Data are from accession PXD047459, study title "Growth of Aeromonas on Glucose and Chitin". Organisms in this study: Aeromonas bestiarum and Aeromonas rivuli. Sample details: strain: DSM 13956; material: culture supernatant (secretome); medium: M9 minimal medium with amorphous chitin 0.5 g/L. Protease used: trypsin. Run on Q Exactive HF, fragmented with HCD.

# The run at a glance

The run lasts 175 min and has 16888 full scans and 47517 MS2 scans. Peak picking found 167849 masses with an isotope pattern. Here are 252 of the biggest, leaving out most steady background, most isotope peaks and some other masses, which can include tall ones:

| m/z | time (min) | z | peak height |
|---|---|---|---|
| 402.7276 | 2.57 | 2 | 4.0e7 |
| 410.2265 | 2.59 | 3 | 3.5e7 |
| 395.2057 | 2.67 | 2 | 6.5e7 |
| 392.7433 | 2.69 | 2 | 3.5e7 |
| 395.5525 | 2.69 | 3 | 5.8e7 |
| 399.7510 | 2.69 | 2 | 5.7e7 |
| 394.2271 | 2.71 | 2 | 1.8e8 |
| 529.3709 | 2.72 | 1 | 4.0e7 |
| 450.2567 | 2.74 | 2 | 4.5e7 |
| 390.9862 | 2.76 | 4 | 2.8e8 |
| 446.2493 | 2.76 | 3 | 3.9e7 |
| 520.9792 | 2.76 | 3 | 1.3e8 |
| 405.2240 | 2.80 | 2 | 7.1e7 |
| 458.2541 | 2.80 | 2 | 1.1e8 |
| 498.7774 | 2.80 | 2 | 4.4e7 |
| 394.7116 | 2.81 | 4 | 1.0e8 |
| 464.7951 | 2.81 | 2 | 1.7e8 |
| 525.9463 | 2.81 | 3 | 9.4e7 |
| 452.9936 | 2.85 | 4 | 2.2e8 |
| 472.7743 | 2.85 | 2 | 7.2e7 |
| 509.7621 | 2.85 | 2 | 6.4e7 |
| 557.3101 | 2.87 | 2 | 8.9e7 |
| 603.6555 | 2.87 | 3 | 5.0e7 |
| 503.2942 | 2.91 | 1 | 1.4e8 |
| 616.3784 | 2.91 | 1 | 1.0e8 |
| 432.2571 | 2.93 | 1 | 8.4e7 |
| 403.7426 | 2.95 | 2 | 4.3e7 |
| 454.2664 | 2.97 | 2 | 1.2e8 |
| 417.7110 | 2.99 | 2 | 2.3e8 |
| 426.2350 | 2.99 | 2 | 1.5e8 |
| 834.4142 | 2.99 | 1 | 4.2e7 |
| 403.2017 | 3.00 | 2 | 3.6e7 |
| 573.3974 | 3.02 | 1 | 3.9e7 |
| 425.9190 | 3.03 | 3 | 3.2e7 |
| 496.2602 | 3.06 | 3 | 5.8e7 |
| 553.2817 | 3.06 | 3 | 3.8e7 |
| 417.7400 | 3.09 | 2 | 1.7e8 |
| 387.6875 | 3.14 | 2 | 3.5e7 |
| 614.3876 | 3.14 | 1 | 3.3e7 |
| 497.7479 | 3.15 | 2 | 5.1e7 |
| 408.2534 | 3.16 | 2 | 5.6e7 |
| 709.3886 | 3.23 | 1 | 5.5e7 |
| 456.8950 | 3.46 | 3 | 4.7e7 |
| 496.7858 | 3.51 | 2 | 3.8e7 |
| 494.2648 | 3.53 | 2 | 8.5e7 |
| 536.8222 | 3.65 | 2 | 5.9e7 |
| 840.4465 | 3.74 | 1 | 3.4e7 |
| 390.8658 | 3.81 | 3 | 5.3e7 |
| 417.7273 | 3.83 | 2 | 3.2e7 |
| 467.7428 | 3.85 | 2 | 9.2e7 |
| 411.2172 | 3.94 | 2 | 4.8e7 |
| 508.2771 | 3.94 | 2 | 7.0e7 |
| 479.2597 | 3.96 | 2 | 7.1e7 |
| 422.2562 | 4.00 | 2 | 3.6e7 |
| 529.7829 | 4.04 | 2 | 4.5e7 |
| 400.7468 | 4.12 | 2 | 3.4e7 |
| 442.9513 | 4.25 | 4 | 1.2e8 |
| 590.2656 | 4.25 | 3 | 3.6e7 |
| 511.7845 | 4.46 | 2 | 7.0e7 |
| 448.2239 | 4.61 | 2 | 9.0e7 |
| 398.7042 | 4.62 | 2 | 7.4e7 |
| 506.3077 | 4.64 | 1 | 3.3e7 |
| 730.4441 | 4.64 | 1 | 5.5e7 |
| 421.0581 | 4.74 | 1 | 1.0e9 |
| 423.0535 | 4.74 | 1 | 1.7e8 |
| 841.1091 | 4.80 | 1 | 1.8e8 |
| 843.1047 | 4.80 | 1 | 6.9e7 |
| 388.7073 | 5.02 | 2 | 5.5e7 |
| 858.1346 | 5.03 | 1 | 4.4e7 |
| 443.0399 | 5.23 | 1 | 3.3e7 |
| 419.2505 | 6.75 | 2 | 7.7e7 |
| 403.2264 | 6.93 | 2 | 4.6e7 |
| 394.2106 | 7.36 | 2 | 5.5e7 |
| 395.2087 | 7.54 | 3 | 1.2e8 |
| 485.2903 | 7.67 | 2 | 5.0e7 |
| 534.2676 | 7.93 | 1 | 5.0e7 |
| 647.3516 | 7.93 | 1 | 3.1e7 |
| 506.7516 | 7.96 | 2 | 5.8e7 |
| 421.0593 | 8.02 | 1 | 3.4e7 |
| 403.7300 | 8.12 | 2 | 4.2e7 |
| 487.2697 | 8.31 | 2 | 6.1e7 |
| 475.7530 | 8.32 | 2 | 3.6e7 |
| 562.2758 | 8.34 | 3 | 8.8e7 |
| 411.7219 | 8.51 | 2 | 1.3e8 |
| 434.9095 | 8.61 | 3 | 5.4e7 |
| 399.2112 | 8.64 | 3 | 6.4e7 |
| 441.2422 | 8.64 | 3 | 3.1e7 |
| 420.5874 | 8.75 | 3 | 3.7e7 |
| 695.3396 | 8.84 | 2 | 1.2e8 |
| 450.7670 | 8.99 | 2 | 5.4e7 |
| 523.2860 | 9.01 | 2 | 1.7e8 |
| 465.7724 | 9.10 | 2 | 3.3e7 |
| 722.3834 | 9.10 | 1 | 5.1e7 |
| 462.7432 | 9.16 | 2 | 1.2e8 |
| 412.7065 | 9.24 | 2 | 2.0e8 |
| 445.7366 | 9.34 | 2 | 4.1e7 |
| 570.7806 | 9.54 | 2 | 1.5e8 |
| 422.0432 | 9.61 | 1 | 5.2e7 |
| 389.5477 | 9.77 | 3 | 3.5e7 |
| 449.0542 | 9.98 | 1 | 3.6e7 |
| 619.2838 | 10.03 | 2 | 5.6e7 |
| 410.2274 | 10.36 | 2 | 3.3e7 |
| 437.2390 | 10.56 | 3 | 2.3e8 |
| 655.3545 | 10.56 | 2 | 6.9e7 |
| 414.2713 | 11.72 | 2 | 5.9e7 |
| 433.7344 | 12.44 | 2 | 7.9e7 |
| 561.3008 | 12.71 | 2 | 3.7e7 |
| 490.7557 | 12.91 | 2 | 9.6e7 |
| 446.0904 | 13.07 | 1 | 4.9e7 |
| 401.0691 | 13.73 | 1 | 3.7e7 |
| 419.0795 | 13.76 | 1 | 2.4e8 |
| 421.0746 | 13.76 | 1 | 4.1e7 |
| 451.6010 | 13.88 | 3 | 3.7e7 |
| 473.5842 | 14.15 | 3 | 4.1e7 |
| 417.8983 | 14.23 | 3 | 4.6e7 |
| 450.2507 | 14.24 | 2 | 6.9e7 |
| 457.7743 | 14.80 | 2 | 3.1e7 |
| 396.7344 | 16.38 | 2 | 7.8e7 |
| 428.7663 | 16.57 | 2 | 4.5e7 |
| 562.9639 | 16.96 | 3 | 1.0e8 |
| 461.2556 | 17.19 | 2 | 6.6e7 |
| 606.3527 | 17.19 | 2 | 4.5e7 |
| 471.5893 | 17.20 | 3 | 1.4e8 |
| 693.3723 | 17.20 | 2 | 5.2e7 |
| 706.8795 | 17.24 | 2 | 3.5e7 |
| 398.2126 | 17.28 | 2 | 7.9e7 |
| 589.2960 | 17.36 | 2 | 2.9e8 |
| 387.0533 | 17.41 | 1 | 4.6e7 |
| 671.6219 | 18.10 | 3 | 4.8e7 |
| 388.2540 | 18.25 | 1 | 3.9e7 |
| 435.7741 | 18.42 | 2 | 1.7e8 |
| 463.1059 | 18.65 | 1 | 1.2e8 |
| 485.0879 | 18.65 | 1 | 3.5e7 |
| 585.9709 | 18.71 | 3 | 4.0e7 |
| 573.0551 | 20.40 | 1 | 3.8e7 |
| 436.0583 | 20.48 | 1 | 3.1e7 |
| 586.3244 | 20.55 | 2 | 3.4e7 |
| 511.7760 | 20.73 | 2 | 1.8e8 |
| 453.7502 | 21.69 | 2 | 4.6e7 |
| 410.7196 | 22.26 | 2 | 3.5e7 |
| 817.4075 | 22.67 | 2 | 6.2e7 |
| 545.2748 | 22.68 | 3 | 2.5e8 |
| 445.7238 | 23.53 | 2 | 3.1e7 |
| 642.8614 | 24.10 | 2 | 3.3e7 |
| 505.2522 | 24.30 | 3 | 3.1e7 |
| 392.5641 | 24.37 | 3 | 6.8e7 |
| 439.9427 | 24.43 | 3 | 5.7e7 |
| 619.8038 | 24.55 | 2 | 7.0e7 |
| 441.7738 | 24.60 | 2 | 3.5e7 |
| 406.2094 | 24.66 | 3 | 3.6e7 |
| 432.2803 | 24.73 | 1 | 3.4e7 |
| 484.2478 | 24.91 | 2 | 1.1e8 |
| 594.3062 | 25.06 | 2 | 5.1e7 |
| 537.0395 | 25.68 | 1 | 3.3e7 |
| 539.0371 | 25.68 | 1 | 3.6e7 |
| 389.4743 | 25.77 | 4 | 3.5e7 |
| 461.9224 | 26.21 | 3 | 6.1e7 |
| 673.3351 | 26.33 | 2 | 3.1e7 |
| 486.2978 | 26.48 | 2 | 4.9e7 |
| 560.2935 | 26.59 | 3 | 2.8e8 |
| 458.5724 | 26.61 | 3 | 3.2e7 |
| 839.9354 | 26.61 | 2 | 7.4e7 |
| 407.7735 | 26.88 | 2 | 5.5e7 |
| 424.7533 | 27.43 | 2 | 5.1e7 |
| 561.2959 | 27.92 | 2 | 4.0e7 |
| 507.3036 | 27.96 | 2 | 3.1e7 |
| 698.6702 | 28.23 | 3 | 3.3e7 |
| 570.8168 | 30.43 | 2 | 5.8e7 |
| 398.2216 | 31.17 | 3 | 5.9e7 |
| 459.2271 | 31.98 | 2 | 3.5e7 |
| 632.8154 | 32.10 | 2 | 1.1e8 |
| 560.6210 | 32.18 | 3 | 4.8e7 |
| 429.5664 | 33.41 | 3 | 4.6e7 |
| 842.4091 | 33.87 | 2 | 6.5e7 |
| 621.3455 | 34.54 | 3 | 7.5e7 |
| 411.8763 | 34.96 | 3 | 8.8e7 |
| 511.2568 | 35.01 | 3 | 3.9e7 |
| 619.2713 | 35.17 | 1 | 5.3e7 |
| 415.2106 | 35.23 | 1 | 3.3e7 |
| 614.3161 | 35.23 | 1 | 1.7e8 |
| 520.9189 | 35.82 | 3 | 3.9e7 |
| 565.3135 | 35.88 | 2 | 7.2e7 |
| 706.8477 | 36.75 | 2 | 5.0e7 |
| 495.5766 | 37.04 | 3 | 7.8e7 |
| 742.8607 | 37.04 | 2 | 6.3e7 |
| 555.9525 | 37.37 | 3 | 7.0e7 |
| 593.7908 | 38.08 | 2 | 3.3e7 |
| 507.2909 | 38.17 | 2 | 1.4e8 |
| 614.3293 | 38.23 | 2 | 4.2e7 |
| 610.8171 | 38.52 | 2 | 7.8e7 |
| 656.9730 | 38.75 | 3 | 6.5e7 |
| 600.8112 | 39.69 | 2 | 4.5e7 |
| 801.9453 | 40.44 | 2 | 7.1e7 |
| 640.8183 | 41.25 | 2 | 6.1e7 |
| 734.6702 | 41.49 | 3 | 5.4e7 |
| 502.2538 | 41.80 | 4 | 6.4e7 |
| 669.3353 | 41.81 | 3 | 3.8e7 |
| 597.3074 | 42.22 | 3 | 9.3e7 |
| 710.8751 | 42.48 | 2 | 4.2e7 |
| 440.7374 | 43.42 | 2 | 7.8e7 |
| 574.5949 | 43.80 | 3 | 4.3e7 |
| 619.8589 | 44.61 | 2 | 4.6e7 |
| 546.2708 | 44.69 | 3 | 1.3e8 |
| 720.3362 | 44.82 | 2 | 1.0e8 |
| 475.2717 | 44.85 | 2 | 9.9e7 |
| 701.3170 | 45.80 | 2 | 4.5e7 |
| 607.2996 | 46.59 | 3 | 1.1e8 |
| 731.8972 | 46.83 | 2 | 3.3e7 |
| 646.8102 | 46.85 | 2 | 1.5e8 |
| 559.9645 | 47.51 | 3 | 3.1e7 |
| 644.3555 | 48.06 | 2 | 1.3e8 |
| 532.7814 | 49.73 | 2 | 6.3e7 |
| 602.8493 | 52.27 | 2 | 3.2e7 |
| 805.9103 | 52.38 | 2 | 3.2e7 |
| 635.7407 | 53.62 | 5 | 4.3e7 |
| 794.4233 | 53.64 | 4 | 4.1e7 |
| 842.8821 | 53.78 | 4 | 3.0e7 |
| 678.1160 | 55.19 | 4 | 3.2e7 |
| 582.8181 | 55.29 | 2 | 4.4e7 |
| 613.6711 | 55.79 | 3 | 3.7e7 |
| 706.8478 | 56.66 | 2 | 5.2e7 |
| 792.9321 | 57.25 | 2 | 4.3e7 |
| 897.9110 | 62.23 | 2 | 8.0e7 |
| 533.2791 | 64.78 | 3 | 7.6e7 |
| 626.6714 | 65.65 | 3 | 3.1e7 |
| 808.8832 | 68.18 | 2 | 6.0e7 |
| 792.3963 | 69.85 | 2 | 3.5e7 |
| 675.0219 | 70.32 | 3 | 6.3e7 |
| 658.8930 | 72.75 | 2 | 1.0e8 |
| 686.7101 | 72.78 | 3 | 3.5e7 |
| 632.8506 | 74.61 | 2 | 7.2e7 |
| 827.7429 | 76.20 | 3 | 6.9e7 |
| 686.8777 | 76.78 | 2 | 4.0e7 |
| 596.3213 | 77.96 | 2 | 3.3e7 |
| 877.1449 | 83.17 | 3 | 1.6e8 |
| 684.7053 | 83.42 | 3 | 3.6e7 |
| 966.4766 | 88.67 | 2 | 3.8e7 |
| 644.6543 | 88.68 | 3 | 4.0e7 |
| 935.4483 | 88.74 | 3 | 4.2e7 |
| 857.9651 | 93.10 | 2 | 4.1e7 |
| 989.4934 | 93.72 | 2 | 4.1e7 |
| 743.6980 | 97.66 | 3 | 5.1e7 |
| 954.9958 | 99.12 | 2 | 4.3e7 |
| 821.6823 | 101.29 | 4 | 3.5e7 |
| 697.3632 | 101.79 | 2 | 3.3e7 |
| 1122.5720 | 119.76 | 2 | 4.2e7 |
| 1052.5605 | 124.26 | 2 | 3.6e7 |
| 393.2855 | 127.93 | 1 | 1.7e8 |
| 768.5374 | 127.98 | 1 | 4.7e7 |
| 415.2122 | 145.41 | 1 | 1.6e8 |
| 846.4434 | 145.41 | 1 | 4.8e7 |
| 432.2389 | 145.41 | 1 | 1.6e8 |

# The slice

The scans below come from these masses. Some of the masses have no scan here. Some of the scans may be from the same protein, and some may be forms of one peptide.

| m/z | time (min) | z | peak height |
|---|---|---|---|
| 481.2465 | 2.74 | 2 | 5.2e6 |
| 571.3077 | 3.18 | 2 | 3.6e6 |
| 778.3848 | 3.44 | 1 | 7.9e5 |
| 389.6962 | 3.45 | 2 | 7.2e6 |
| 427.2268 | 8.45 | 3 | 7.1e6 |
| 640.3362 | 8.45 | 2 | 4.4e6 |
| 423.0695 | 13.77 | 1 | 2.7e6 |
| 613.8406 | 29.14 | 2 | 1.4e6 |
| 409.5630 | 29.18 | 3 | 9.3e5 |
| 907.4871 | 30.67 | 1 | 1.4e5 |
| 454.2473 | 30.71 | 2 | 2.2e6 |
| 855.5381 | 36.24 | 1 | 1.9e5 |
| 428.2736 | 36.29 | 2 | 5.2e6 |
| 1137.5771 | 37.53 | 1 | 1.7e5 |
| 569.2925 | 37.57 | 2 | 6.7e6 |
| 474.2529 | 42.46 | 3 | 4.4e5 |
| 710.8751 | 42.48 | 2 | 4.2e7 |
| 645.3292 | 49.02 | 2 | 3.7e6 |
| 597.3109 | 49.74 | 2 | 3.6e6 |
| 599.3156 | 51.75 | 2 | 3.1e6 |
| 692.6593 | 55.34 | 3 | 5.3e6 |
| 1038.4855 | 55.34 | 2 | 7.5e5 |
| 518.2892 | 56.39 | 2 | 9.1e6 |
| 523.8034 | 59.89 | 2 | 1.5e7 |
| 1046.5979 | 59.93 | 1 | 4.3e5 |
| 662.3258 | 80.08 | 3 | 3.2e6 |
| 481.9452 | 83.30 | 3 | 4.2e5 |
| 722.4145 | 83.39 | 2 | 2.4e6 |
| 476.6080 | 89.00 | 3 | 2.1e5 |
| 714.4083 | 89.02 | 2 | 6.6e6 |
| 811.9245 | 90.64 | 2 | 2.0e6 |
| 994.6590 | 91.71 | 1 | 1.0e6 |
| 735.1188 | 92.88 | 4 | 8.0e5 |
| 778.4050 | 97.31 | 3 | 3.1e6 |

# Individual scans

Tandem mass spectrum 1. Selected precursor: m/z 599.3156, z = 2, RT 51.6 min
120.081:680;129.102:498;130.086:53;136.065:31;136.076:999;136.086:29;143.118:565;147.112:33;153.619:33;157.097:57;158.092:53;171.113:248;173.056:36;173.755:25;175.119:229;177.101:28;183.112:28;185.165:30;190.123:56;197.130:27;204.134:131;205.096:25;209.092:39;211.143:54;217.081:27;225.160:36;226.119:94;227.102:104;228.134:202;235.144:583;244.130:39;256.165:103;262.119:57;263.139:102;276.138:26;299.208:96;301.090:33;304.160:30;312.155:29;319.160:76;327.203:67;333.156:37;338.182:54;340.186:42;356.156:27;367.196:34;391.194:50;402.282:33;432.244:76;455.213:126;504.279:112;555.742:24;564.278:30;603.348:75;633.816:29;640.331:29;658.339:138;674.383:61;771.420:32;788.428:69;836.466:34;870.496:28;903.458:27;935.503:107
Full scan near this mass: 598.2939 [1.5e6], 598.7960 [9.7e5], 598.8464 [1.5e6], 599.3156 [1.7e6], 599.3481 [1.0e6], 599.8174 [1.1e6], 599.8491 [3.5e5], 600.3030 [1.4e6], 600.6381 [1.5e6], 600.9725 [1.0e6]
Sequences that fit:
* YVFNAVLSER	99%
Protein: Asparagine--tRNA ligase (asnS, A0ABT7PUH8, Aeromonas bestiarum)
Annotation:
imm F: 120.08
imm Y: 136.08
int AV-CO: 143.12
y(1)-NH3: 158.09
int AV: 171.11
y(1): 175.12
int SE: 217.08
a(2): 235.14
int FN: 262.12
b(2): 263.14
y(2): 304.16
int FNA: 333.16
y(3): 391.19
y(4): 504.28
y(5): 603.35
y(6): 674.38
y(7): 788.43
y(8): 935.50

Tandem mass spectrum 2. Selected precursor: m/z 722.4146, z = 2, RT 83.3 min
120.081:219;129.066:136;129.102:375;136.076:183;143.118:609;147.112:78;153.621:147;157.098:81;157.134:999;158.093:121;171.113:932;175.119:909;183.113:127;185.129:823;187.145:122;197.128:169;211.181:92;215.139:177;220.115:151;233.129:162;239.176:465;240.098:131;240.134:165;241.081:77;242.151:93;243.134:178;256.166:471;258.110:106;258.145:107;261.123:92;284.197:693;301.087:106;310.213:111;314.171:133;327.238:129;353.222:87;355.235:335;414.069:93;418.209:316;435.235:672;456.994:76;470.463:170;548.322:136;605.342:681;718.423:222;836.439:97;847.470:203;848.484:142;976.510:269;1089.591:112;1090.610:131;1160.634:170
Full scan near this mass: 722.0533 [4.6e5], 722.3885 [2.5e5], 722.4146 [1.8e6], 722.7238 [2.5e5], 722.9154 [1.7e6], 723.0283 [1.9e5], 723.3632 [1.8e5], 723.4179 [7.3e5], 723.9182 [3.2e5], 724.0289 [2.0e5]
Sequences that fit:
* VAIALEELGLPYR	99%
Protein: Glutathione S-transferase N-terminal domain-containing protein (OB959_01000, A0AAW7HQY7, Aeromonas bestiarum)
Annotation:
imm Y: 136.08
a(2): 143.12
int AI-CO: 157.13
y(1)-NH3: 158.09
b(2): 171.11
y(1): 175.12
int AI: 185.13
int LE-CO: 215.14
int PY-CO: 233.13
int LE: 243.13
int AIA: 256.17
int PY: 261.12
b(3): 284.20
int ALE: 314.17
a(4): 327.24
b(4): 355.24
y(3)-NH3: 418.21
y(3): 435.24
y(4): 548.32
y(5): 605.34
y(6): 718.42
y(7): 847.47
y(8): 976.51
y(9): 1089.59
y(10): 1160.63

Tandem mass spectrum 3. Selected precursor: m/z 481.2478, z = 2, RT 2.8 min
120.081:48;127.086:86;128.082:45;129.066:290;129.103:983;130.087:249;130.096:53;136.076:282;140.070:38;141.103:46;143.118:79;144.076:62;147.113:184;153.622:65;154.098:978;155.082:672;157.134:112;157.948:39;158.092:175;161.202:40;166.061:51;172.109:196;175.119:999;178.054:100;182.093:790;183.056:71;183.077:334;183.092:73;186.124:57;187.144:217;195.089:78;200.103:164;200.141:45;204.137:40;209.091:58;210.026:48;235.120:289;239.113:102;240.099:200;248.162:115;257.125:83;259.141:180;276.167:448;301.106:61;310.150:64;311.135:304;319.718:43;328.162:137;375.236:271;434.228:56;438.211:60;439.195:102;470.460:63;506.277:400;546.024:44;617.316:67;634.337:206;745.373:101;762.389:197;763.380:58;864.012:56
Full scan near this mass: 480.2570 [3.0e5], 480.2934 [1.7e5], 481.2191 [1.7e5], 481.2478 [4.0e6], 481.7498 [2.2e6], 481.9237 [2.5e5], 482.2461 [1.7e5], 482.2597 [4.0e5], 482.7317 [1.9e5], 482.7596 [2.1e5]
Sequences that fit:
* QAQQMVTR	99%
Protein: Glutathione S-transferase N-terminal domain-containing protein (OB959_01000, A0AAW7HQY7, Aeromonas bestiarum)
Annotation:
y(1)-NH3: 158.09
a(2): 172.11
y(1): 175.12
b(2)-H2O: 182.09
b(2)-NH3: 183.08
b(2): 200.10
int QQ: 257.13
y(2)-NH3: 259.14
y(2): 276.17
b(3)-H2O: 310.15
b(3)-NH3: 311.14
b(3): 328.16
y(3): 375.24
b(4)-H2O: 438.21
b(4)-NH3: 439.20
y(4): 506.28
y(5): 634.34
y(6)-NH3: 745.37
y(6): 762.39

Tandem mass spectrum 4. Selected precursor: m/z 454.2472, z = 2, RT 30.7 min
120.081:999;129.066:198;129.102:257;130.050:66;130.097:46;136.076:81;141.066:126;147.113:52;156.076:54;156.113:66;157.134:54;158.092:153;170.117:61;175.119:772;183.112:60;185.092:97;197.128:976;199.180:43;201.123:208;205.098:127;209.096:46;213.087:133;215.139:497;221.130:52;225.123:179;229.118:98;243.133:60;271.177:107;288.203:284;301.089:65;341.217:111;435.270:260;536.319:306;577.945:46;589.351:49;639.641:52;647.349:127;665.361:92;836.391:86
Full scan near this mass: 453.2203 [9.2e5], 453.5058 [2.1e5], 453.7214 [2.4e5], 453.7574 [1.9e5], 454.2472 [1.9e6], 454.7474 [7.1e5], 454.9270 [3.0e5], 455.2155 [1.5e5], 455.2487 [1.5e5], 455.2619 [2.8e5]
Sequences that fit:
* ELETFIR	99%
Protein: Threonine--tRNA ligase (thrS, A0AAW7I7D5, Aeromonas bestiarum)
Annotation:
imm F: 120.08
y(1)-NH3: 158.09
y(1): 175.12
a(2): 215.14
b(2)-H2O: 225.12
b(2): 243.13
y(2)-NH3: 271.18
y(2): 288.20
y(3): 435.27
y(4): 536.32
y(5)-H2O: 647.35
y(5): 665.36

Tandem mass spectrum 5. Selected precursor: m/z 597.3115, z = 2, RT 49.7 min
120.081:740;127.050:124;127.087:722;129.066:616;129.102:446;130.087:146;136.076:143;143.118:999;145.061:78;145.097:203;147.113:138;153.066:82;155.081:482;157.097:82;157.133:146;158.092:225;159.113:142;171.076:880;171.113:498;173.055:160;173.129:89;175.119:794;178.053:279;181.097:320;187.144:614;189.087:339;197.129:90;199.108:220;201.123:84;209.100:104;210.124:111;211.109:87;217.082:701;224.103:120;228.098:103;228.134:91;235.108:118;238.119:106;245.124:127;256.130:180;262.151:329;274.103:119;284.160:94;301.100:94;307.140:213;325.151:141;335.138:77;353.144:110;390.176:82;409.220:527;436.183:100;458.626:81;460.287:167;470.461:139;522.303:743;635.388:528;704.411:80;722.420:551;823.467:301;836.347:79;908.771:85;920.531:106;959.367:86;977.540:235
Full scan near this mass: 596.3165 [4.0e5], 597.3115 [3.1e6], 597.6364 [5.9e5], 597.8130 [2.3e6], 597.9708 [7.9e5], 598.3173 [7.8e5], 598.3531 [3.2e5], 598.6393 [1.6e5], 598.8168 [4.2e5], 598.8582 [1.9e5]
Sequences that fit:
* TDGPTSLIFSR	99%
Protein: Transketolase (tkt, A0AAW7IAC6, Aeromonas bestiarum)
Annotation:
imm F: 120.08
y(1)-NH3: 158.09
y(1): 175.12
a(2): 189.09
b(2): 217.08
int GPT-H2O: 238.12
y(2)-NH3: 245.12
int GPT: 256.13
y(2): 262.15
b(3): 274.10
b(4)-H2O: 353.14
y(3): 409.22
y(4): 522.30
y(5): 635.39
y(6)-H2O: 704.41
y(6): 722.42
y(7): 823.47
y(9): 977.54

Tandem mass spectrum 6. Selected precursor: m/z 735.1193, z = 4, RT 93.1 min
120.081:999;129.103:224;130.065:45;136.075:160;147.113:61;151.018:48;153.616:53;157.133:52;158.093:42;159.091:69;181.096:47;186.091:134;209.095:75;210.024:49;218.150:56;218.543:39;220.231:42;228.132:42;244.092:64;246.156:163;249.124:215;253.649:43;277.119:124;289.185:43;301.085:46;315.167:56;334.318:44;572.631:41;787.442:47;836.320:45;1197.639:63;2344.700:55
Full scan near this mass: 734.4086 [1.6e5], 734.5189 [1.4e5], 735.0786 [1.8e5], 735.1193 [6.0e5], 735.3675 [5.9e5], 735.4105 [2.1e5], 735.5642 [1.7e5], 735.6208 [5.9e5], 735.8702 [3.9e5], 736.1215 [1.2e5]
Sequences that fit:
* FEAYGWHVIAAVDGHSPEAINAAIEAAK	60%
* something unlisted	40%
Protein: Transketolase (tkt, A0AAW7IAC6, Aeromonas bestiarum), if the peptide is right
Annotation:
imm F: 120.08
y(1)-H2O: 129.10
imm Y: 136.08
y(1): 147.11
imm W: 159.09
y(2): 218.15
int IN: 228.13
a(2): 249.12
b(2): 277.12
y(3): 289.19
y(8): 787.44
y(12): 1197.64

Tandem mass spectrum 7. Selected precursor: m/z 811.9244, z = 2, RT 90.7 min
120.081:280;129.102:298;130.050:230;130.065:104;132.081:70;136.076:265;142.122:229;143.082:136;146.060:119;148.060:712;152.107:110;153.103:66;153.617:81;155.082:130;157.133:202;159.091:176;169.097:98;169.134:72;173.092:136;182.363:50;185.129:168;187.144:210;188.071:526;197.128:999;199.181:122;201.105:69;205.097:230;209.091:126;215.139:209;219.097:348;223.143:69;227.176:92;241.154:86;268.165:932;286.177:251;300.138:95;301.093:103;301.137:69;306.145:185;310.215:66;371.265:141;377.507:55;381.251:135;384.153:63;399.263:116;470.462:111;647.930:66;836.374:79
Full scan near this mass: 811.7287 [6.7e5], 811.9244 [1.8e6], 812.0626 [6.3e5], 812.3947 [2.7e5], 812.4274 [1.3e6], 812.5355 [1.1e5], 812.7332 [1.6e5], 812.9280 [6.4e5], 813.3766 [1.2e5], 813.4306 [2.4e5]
Sequences that fit:
* LTALLDDFKATQTW	80%
* something unlisted	20%
Protein: ATP synthase subunit alpha (atpA, A0AAP4N2J2, Aeromonas bestiarum), if the peptide is right
Annotation:
imm F: 120.08
int TA-H2O: 155.08
int AL-CO: 157.13
imm W: 159.09
int TA: 173.09
int AL: 185.13
a(2): 187.14
b(2)-H2O: 197.13
int LL-CO: 199.18
y(1): 205.10
b(2): 215.14
int LL: 227.18
b(3)-H2O: 268.17
b(3): 286.18
y(2): 306.15
a(4): 371.27
b(4)-H2O: 381.25
b(4): 399.26

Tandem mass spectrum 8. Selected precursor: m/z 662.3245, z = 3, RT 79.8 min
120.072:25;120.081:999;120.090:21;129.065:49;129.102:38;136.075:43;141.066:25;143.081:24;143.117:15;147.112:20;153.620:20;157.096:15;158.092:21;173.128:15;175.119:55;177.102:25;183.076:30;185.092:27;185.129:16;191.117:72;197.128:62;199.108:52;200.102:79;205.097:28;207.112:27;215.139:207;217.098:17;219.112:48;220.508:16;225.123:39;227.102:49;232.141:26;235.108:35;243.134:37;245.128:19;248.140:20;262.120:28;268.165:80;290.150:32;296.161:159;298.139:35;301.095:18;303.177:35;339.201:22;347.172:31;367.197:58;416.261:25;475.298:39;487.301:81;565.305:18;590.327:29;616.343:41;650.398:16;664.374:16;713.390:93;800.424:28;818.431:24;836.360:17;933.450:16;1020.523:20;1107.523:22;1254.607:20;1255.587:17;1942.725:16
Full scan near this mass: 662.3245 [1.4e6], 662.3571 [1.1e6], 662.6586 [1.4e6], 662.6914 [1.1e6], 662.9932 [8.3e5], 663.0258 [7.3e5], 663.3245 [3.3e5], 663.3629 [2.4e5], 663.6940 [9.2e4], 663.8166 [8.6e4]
Sequences that fit:
* ELAAFAQFSSDLDDATRK	90%
Protein: ATP synthase subunit alpha (atpA, A0AAP4N2J2, Aeromonas bestiarum)
Annotation:
imm F: 120.08
y(1)-H2O: 129.10
int AA: 143.08
y(1): 147.11
int LA: 185.13
int AF-CO: 191.12
int AQ: 200.10
int FS-CO: 207.11
a(2): 215.14
int FS-H2O: 217.10
int AF: 219.11
b(2)-H2O: 225.12
int FS: 235.11
b(2): 243.13
int AAF: 290.15
b(3)-H2O: 296.16
int FAQ: 347.17
b(4)-H2O: 367.20
y(4): 475.30
y(5): 590.33
y(7)-H2O: 800.42
y(7): 818.43
y(8): 933.45
y(10): 1107.52
y(11): 1254.61
Likely interfering peptide: IGAVHSIVFGGFSPEALAGR, 3+, precursor 662.36. Ions: y(1) 175.12, y(2) 232.14, y(3) 303.18, y(4) 416.26, y(5) 487.30, b(6) 565.31, y(6) 616.34, y(7) 713.39

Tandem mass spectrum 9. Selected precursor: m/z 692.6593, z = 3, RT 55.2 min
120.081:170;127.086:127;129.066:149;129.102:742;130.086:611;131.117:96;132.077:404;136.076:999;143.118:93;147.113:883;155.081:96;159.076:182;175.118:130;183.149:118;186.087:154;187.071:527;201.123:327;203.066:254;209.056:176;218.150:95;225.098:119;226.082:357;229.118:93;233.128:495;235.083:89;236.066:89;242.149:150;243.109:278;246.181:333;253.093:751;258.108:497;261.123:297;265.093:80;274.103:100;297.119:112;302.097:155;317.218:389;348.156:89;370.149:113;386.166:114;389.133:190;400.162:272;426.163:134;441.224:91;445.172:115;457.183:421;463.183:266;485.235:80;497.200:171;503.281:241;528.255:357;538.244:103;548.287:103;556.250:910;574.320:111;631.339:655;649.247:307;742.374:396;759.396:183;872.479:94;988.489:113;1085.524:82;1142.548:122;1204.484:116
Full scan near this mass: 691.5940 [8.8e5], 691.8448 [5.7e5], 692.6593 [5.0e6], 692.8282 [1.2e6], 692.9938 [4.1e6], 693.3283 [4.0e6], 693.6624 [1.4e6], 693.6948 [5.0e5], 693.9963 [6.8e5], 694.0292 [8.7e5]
Sequences that fit:
* DHFGVPYSDADIQGAGEAVK	99%
Protein: Cytochrome-c oxidase, cbb3-type subunit II (ccoO, A0AAP4JBA6, Aeromonas bestiarum)
Annotation:
imm F: 120.08
int GA: 129.07
y(1)-H2O: 129.10
y(1)-NH3: 130.09
imm Y: 136.08
y(1): 147.11
int DA-CO: 159.08
int QG: 186.09
int DA: 187.07
int DI-CO: 201.12
int SD: 203.07
a(2): 225.10
int DI: 229.12
int PY-CO: 233.13
b(2)-H2O: 235.08
int IQ: 242.15
y(2): 246.18
b(2): 253.09
int AGE: 258.11
int PY: 261.12
int SDA: 274.10
int DAD: 302.10
y(3): 317.22
int PYS: 348.16
int SDAD: 389.13
b(3): 400.16
int HFGV: 441.22
b(4): 457.18
int PYSD: 463.18
y(5): 503.28
a(5): 528.26
b(5)-H2O: 538.24
b(5): 556.25
y(6): 574.32
y(7): 631.34
int PYSDAD: 649.25
y(8)-NH3: 742.37
y(8): 759.40
y(9): 872.48
b(11): 1204.48

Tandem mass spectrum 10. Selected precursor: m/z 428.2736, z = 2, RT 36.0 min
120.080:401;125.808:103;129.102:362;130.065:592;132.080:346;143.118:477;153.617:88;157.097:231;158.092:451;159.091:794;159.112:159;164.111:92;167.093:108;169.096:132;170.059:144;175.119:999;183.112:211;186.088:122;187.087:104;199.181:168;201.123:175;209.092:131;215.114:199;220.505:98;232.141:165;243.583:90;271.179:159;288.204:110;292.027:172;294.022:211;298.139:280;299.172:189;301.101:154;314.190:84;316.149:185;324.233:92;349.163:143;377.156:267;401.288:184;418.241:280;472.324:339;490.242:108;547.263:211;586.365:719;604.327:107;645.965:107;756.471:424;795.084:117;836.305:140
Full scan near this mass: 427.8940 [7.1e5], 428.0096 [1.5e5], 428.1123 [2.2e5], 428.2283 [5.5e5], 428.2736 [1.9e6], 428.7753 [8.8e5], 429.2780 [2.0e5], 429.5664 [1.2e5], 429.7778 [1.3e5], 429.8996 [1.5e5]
Sequences that fit:
* VGINALLR	99%
Protein: 2,3,4,5-tetrahydropyridine-2,6-dicarboxylate N-succinyltransferase (dapD, A0AAP4J8C9, Aeromonas bestiarum)
Annotation:
a(2): 129.10
b(2): 157.10
y(1)-NH3: 158.09
y(1): 175.12
y(2)-NH3: 271.18
y(2): 288.20
int INA: 299.17
y(3): 401.29
y(4): 472.32
y(5): 586.37
y(7): 756.47

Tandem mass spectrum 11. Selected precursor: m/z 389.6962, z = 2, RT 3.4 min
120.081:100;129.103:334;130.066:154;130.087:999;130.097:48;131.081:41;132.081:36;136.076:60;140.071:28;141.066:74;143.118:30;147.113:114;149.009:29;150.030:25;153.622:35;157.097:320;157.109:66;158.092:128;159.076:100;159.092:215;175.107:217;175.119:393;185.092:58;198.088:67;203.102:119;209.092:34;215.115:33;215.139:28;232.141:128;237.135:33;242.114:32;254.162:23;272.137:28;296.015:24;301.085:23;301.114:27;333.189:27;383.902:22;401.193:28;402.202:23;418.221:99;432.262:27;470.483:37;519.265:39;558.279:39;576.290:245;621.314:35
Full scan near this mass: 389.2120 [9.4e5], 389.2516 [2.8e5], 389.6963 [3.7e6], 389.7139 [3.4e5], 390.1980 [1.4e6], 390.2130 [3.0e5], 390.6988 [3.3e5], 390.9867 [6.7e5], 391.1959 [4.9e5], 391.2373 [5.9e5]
Sequences that fit:
* TTGTWGR	90%
Protein: Phasin family protein (OB959_12695, A0AAW7HYQ1, Aeromonas bestiarum)
Annotation:
y(1)-H2O: 157.11
y(1)-NH3: 158.09
imm W: 159.09
a(2): 175.11
y(1): 175.12
b(2)-H2O: 185.09
b(2): 203.10
y(2)-NH3: 215.12
y(2): 232.14
b(3)-H2O: 242.11
y(3)-NH3: 401.19
y(3): 418.22
y(4): 519.27
y(5)-H2O: 558.28
y(5): 576.29

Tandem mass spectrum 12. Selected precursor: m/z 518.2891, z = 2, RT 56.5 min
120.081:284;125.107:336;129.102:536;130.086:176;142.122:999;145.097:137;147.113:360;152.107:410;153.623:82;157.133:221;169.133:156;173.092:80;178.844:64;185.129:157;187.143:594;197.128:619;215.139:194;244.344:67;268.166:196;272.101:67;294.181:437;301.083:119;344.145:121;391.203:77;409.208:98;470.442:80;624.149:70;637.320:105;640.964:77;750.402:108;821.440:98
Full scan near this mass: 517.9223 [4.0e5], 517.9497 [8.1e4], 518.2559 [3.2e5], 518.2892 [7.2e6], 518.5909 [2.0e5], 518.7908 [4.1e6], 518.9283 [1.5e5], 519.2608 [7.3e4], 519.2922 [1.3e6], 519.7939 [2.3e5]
Sequences that fit:
* LTALLDDFK	99%
Protein: ATP synthase subunit alpha (atpA, A0AAP4N2J2, Aeromonas bestiarum)
Annotation:
imm F: 120.08
y(1)-H2O: 129.10
y(1)-NH3: 130.09
int TA-CO: 145.10
y(1): 147.11
int AL-CO: 157.13
int TA: 173.09
int AL: 185.13
a(2): 187.14
b(2)-H2O: 197.13
b(2): 215.14
b(3)-H2O: 268.17
y(2): 294.18
int LDD: 344.15
y(3): 409.21
y(5): 637.32
y(6): 750.40
y(7): 821.44

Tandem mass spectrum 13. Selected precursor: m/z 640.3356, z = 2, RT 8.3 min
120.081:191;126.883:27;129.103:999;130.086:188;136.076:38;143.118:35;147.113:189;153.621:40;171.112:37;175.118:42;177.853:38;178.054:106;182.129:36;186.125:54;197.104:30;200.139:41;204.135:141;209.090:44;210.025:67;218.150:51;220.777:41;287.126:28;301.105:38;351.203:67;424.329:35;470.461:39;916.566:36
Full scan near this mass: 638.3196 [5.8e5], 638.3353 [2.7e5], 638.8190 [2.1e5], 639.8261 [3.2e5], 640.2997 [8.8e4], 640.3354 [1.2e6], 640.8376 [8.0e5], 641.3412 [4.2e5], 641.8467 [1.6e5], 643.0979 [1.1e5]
Sequences that fit:
* KASQNSLEAFGK	85%
* something unlisted	15%
Protein: Transketolase (tkt, A0AAW7IAC6, Aeromonas bestiarum)
Annotation:
imm F: 120.08
y(1)-H2O: 129.10
y(1)-NH3: 130.09
y(1): 147.11
b(2)-H2O: 182.13
y(2)-H2O: 186.13
b(2): 200.14
y(2): 204.14
y(3): 351.20

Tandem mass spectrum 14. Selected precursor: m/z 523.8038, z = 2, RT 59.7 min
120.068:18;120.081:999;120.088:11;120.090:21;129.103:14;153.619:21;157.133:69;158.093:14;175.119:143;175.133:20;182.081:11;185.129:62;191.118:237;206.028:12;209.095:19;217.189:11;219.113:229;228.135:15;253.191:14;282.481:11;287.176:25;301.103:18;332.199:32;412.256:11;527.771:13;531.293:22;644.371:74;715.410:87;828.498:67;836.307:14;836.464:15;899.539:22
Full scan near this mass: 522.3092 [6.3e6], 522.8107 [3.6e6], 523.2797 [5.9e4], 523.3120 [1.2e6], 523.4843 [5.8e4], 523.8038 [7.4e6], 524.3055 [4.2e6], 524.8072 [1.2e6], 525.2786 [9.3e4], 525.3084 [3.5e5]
Sequences that fit:
* FALALNLER	99%
Protein: ATP synthase subunit alpha (atpA, A0AAP4N2J2, Aeromonas bestiarum)
Annotation:
imm F: 120.08
int AL-CO: 157.13
y(1)-NH3: 158.09
y(1): 175.12
int AL: 185.13
a(2): 191.12
b(2): 219.11
int LN: 228.14
b(3): 332.20
int LALN: 412.26
y(4): 531.29
y(5): 644.37
y(6): 715.41
y(7): 828.50
y(8): 899.54

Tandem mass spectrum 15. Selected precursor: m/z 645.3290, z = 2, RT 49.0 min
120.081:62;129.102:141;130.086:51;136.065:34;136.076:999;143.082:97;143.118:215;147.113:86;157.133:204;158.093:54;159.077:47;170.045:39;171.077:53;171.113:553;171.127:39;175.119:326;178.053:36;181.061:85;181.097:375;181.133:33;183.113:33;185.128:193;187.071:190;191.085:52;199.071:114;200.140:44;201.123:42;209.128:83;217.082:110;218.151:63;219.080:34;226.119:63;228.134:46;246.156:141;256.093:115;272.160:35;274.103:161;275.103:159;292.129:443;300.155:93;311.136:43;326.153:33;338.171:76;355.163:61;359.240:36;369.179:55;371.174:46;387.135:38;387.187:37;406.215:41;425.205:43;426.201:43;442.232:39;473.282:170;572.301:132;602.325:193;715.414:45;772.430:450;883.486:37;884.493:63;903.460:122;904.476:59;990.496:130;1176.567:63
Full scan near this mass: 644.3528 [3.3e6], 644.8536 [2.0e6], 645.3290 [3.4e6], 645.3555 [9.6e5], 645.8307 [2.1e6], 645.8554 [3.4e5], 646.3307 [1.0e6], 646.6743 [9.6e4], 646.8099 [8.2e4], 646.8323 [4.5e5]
Sequences that fit:
* LGESMGLENLAR	99%
Protein: Transcription termination factor Rho (rho, A0AAP4JFJ0, Aeromonas bestiarum)
Annotation:
a(2): 143.12
y(1)-NH3: 158.09
b(2): 171.11
y(1): 175.12
y(2): 246.16
int GES-H2O: 256.09
a(3): 272.16
int GES: 274.10
b(3): 300.16
y(3): 359.24
b(4)-H2O: 369.18
b(4): 387.19
y(4): 473.28
y(5): 602.33
y(6): 715.41
y(7): 772.43
y(9): 990.50
y(11): 1176.57

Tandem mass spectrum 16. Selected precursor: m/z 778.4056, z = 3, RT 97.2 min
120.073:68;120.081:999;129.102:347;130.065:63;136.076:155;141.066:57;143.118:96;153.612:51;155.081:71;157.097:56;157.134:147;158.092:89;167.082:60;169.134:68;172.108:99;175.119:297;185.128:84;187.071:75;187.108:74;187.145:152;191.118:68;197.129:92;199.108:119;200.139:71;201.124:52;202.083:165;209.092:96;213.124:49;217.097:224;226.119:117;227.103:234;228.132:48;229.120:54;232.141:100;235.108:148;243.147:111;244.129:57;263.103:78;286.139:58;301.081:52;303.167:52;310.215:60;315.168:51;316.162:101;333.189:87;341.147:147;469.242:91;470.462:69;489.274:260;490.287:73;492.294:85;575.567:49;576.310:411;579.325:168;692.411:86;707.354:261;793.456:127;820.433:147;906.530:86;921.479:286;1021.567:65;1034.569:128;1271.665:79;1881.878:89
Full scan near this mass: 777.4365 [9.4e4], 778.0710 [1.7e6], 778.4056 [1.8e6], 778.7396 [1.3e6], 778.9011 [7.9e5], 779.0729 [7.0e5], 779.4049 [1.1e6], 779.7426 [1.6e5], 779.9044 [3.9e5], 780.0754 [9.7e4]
Sequences that fit:
* FDPENKPGVSNLLTLMSGVTGR as its M+1 isotope	90%
Protein: Tryptophan--tRNA ligase (trpS-2, A0A6S4T9Z5, Aeromonas caviae)
Annotation:
imm F: 120.08
int GV-CO: 129.10
int PG: 155.08
int GV: 157.10
y(1)-NH3: 158.09
y(1): 175.12
int VS: 187.11
int PE-CO: 199.11
int VT: 201.12
int SN: 202.08
int PE-H2O: 209.09
int GVS-H2O: 226.12
int PE: 227.10
y(2): 232.14
a(2): 235.11
int NK: 243.15
int GVS: 244.13
b(2): 263.10
int SNL: 315.17
y(3)-NH3: 316.16
y(3): 333.19
int PEN: 341.15
int PENK: 469.24
y(5): 489.27
y(6): 576.31
y(7): 707.35
y(8): 820.43
y(9): 921.48
y(10): 1034.57

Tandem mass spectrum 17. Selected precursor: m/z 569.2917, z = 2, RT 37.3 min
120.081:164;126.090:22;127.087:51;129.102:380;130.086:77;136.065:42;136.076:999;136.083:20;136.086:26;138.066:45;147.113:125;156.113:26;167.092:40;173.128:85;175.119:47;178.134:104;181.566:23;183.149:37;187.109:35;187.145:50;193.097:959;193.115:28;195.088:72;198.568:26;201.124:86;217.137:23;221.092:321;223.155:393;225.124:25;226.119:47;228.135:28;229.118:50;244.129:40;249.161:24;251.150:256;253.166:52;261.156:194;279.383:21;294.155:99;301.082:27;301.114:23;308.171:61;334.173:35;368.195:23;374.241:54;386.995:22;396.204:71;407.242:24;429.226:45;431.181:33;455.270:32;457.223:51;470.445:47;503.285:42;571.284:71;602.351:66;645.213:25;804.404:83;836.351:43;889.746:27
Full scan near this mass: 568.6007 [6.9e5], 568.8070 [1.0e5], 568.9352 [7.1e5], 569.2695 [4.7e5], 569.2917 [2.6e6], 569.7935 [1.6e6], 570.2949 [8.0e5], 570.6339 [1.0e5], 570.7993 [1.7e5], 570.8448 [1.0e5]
Sequences that fit:
* GYLSDVELNK	99%
Protein: ATP synthase subunit alpha (atpA, A0AAP4N2J2, Aeromonas bestiarum)
Annotation:
y(1)-H2O: 129.10
y(1)-NH3: 130.09
imm Y: 136.08
y(1): 147.11
int LS-CO: 173.13
a(2): 193.10
int LS: 201.12
b(2): 221.09
int LN: 228.14
int VE: 229.12
y(2)-NH3: 244.13
y(2): 261.16
b(3): 334.17
y(3): 374.24
y(4): 503.29
y(5): 602.35
y(7): 804.40

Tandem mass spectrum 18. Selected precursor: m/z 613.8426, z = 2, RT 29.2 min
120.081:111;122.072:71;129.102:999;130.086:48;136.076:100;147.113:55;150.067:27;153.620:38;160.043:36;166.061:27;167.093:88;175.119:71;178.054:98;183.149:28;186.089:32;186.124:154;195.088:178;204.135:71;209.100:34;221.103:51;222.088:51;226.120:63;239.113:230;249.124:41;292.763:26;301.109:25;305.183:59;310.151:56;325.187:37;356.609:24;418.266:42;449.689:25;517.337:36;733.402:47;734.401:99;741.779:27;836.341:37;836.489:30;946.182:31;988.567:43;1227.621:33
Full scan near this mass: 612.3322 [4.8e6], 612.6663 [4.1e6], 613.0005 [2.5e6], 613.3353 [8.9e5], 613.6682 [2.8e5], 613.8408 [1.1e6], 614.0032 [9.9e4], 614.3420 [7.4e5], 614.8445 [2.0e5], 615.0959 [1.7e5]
Sequences that fit:
* THASVVDVLTGK	99%
Protein: Asparagine--tRNA ligase (asnS, A0ABT7PUH8, Aeromonas bestiarum)
Annotation:
y(1)-H2O: 129.10
y(1)-NH3: 130.09
y(1): 147.11
y(2)-H2O: 186.12
y(2): 204.14
b(2)-H2O: 221.10
b(2): 239.11
y(3): 305.18
b(3): 310.15
y(4): 418.27
y(5): 517.34
y(10): 988.57

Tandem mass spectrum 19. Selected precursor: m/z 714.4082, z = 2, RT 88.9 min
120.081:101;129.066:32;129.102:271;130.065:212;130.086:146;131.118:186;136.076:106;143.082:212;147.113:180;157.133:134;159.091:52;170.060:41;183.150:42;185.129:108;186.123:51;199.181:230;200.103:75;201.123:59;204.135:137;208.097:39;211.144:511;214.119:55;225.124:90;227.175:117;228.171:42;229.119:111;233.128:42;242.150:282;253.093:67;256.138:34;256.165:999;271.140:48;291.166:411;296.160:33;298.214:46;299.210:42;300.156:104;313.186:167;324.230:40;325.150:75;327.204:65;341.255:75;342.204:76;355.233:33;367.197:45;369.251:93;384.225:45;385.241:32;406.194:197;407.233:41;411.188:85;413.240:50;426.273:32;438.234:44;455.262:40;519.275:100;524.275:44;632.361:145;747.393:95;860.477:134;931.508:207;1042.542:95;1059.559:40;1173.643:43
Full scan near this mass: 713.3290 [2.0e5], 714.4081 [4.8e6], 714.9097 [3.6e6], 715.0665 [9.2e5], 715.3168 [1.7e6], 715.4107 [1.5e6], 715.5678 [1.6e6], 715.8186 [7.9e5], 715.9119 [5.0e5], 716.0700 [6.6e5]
Sequences that fit:
* AAILQAIDLLDSGK	99%
Protein: 2,3,4,5-tetrahydropyridine-2,6-dicarboxylate N-succinyltransferase (dapD, A0AAP4J8C9, Aeromonas bestiarum)
Annotation:
y(1)-H2O: 129.10
y(1)-NH3: 130.09
b(2): 143.08
y(1): 147.11
int AI-CO: 157.13
int AI: 185.13
y(2)-H2O: 186.12
int IL-CO: 199.18
int QA: 200.10
int ID-CO: 201.12
y(2): 204.14
int IL: 227.18
a(3): 228.17
int ID: 229.12
int LQ: 242.15
b(3): 256.17
y(3): 291.17
int AIL: 298.21
int AID: 300.16
int LQA: 313.19
a(4): 341.26
int IDL: 342.20
int ILQ: 355.23
b(4): 369.25
y(4): 406.19
int AIDL: 413.24
int AILQ: 426.27
y(5): 519.28
y(6): 632.36
y(7): 747.39
y(8): 860.48
y(9): 931.51
y(10)-NH3: 1042.54
y(10): 1059.56

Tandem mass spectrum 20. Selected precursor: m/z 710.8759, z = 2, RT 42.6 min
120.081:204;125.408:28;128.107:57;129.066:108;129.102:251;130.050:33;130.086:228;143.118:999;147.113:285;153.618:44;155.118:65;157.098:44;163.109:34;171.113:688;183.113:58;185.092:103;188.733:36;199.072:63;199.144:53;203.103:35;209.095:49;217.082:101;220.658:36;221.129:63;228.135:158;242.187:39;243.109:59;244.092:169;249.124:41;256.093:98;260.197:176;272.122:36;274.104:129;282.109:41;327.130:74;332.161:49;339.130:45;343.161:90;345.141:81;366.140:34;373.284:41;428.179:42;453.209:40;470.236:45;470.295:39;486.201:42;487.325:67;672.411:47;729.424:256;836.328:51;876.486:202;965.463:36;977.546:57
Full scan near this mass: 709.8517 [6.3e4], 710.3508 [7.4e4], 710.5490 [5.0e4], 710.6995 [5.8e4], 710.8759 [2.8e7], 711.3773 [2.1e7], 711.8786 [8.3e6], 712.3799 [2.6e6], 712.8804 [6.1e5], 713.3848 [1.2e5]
Sequences that fit:
* VAGDTTFGGQNLLK	99%
Protein: Flagellin (flaA, B3TZ54, Aeromonas bestiarum)
Annotation:
imm F: 120.08
int AG: 129.07
y(1)-H2O: 129.10
y(1)-NH3: 130.09
a(2): 143.12
y(1): 147.11
b(2): 171.11
int TT-H2O: 185.09
int DT-H2O: 199.07
int TT: 203.10
int DT: 217.08
int TF-CO: 221.13
b(3): 228.14
y(2)-H2O: 242.19
int QN: 243.11
int AGD: 244.09
int TF: 249.12
int GDT-H2O: 256.09
y(2): 260.20
int GDT: 274.10
b(4): 343.16
int AGDT: 345.14
y(3): 373.28
y(4)-NH3: 470.30
y(4): 487.33
y(6): 672.41
y(7): 729.42
y(8): 876.49
y(9): 977.55

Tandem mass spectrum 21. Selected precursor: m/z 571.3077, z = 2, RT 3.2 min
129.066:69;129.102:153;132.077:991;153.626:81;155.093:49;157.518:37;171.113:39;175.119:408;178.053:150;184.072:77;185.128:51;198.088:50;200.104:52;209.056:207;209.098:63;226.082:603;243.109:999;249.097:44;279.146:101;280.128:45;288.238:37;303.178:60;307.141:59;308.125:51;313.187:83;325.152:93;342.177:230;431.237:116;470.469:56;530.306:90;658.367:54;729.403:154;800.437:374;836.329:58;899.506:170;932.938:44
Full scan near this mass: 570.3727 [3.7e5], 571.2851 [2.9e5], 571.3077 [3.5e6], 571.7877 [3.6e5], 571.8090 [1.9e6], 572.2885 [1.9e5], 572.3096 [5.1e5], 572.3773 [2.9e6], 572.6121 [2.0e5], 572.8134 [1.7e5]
Sequences that fit:
* NQVAAQVQQR	99%
Protein: Bifunctional protein FolD (folD, A0AAP4JCG4, Aeromonas bestiarum)
Annotation:
int VA: 171.11
y(1): 175.12
int AQ: 200.10
b(2)-NH3: 226.08
b(2): 243.11
y(2): 303.18
b(3)-NH3: 325.15
b(3): 342.18
y(3): 431.24
y(4): 530.31
y(5): 658.37
y(6): 729.40
y(7): 800.44
y(8): 899.51

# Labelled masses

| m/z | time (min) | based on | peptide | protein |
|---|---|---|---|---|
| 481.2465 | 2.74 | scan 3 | QAQQMVTR | Glutathione S-transferase N-terminal domain-containing protein (A0AAW7HQY7) |
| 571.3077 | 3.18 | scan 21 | NQVAAQVQQR | folD |
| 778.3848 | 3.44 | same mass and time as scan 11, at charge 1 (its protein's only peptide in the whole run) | TTGTWGR | Phasin family protein (A0AAW7HYQ1) (rests on one peptide) |
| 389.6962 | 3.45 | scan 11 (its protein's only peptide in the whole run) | TTGTWGR | Phasin family protein (A0AAW7HYQ1) (rests on one peptide) |
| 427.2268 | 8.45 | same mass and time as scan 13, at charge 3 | KASQNSLEAFGK | tkt |
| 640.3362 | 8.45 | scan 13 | KASQNSLEAFGK | tkt |
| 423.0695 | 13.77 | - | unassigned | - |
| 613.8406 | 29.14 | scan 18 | THASVVDVLTGK | asnS |
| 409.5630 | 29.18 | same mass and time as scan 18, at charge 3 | THASVVDVLTGK | asnS |
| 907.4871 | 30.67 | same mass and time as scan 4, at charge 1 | ELETFIR | thrS |
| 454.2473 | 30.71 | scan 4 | ELETFIR | thrS |
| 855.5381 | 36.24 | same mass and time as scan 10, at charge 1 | VGINALLR | dapD |
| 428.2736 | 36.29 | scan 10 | VGINALLR | dapD |
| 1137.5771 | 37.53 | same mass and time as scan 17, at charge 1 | GYLSDVELNK | atpA |
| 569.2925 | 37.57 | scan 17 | GYLSDVELNK | atpA |
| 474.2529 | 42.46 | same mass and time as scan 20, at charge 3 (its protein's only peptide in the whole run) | VAGDTTFGGQNLLK | flaA (rests on one peptide) |
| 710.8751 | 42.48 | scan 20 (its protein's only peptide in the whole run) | VAGDTTFGGQNLLK | flaA (rests on one peptide) |
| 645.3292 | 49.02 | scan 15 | LGESMGLENLAR | rho |
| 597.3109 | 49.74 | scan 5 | TDGPTSLIFSR | tkt |
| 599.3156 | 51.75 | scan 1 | YVFNAVLSER | asnS |
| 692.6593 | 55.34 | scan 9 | DHFGVPYSDADIQGAGEAVK | ccoO |
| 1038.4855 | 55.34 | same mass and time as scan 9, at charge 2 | DHFGVPYSDADIQGAGEAVK | ccoO |
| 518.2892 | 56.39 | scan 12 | LTALLDDFK | atpA |
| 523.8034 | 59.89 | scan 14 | FALALNLER | atpA |
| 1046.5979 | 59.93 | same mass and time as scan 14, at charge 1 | FALALNLER | atpA |
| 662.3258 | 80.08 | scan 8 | ELAAFAQFSSDLDDATRK | atpA |
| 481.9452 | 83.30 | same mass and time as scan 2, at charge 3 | VAIALEELGLPYR | Glutathione S-transferase N-terminal domain-containing protein (A0AAW7HQY7) |
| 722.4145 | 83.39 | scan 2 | VAIALEELGLPYR | Glutathione S-transferase N-terminal domain-containing protein (A0AAW7HQY7) |
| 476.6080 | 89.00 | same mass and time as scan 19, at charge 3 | AAILQAIDLLDSGK | dapD |
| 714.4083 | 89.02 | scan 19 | AAILQAIDLLDSGK | dapD |
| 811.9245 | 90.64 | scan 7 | LTALLDDFKATQTW (uncertain) | atpA, if the peptide is right |
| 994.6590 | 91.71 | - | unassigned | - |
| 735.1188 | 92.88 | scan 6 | FEAYGWHVIAAVDGHSPEAINAAIEAAK (uncertain) | tkt, if the peptide is right |
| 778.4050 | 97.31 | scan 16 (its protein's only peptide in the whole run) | FDPENKPGVSNLLTLMSGVTGR as its M+1 isotope | trpS-2 (rests on one peptide) |

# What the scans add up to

- Scans 1 and 18: 2 peptides of Asparagine--tRNA ligase (asnS, A0ABT7PUH8, Aeromonas bestiarum). These scans cover residues 2-13 and 272-281 of its 466 residues.
- Scans 2 and 3: 2 peptides of Glutathione S-transferase N-terminal domain-containing protein (OB959_01000, A0AAW7HQY7, Aeromonas bestiarum). These scans cover residues 15-27 and 213-220 of its 220 residues.
- Scans 5 and 13: 2 peptides of Transketolase (tkt, A0AAW7IAC6, Aeromonas bestiarum). These scans cover residues 359-370 and 511-521 of its 663 residues. Scan 6 may belong here too.
- Scans 8, 12, 14 and 17: 4 peptides of ATP synthase subunit alpha (atpA, A0AAP4N2J2, Aeromonas bestiarum). These scans cover residues 60-68, 402-419, 454-463 and 500-508 of its 513 residues. Scan 7 may belong here too.
- Scans 10 and 19: 2 peptides of 2,3,4,5-tetrahydropyridine-2,6-dicarboxylate N-succinyltransferase (dapD, A0AAP4J8C9, Aeromonas bestiarum). These scans cover residues 29-42 and 264-271 of its 275 residues.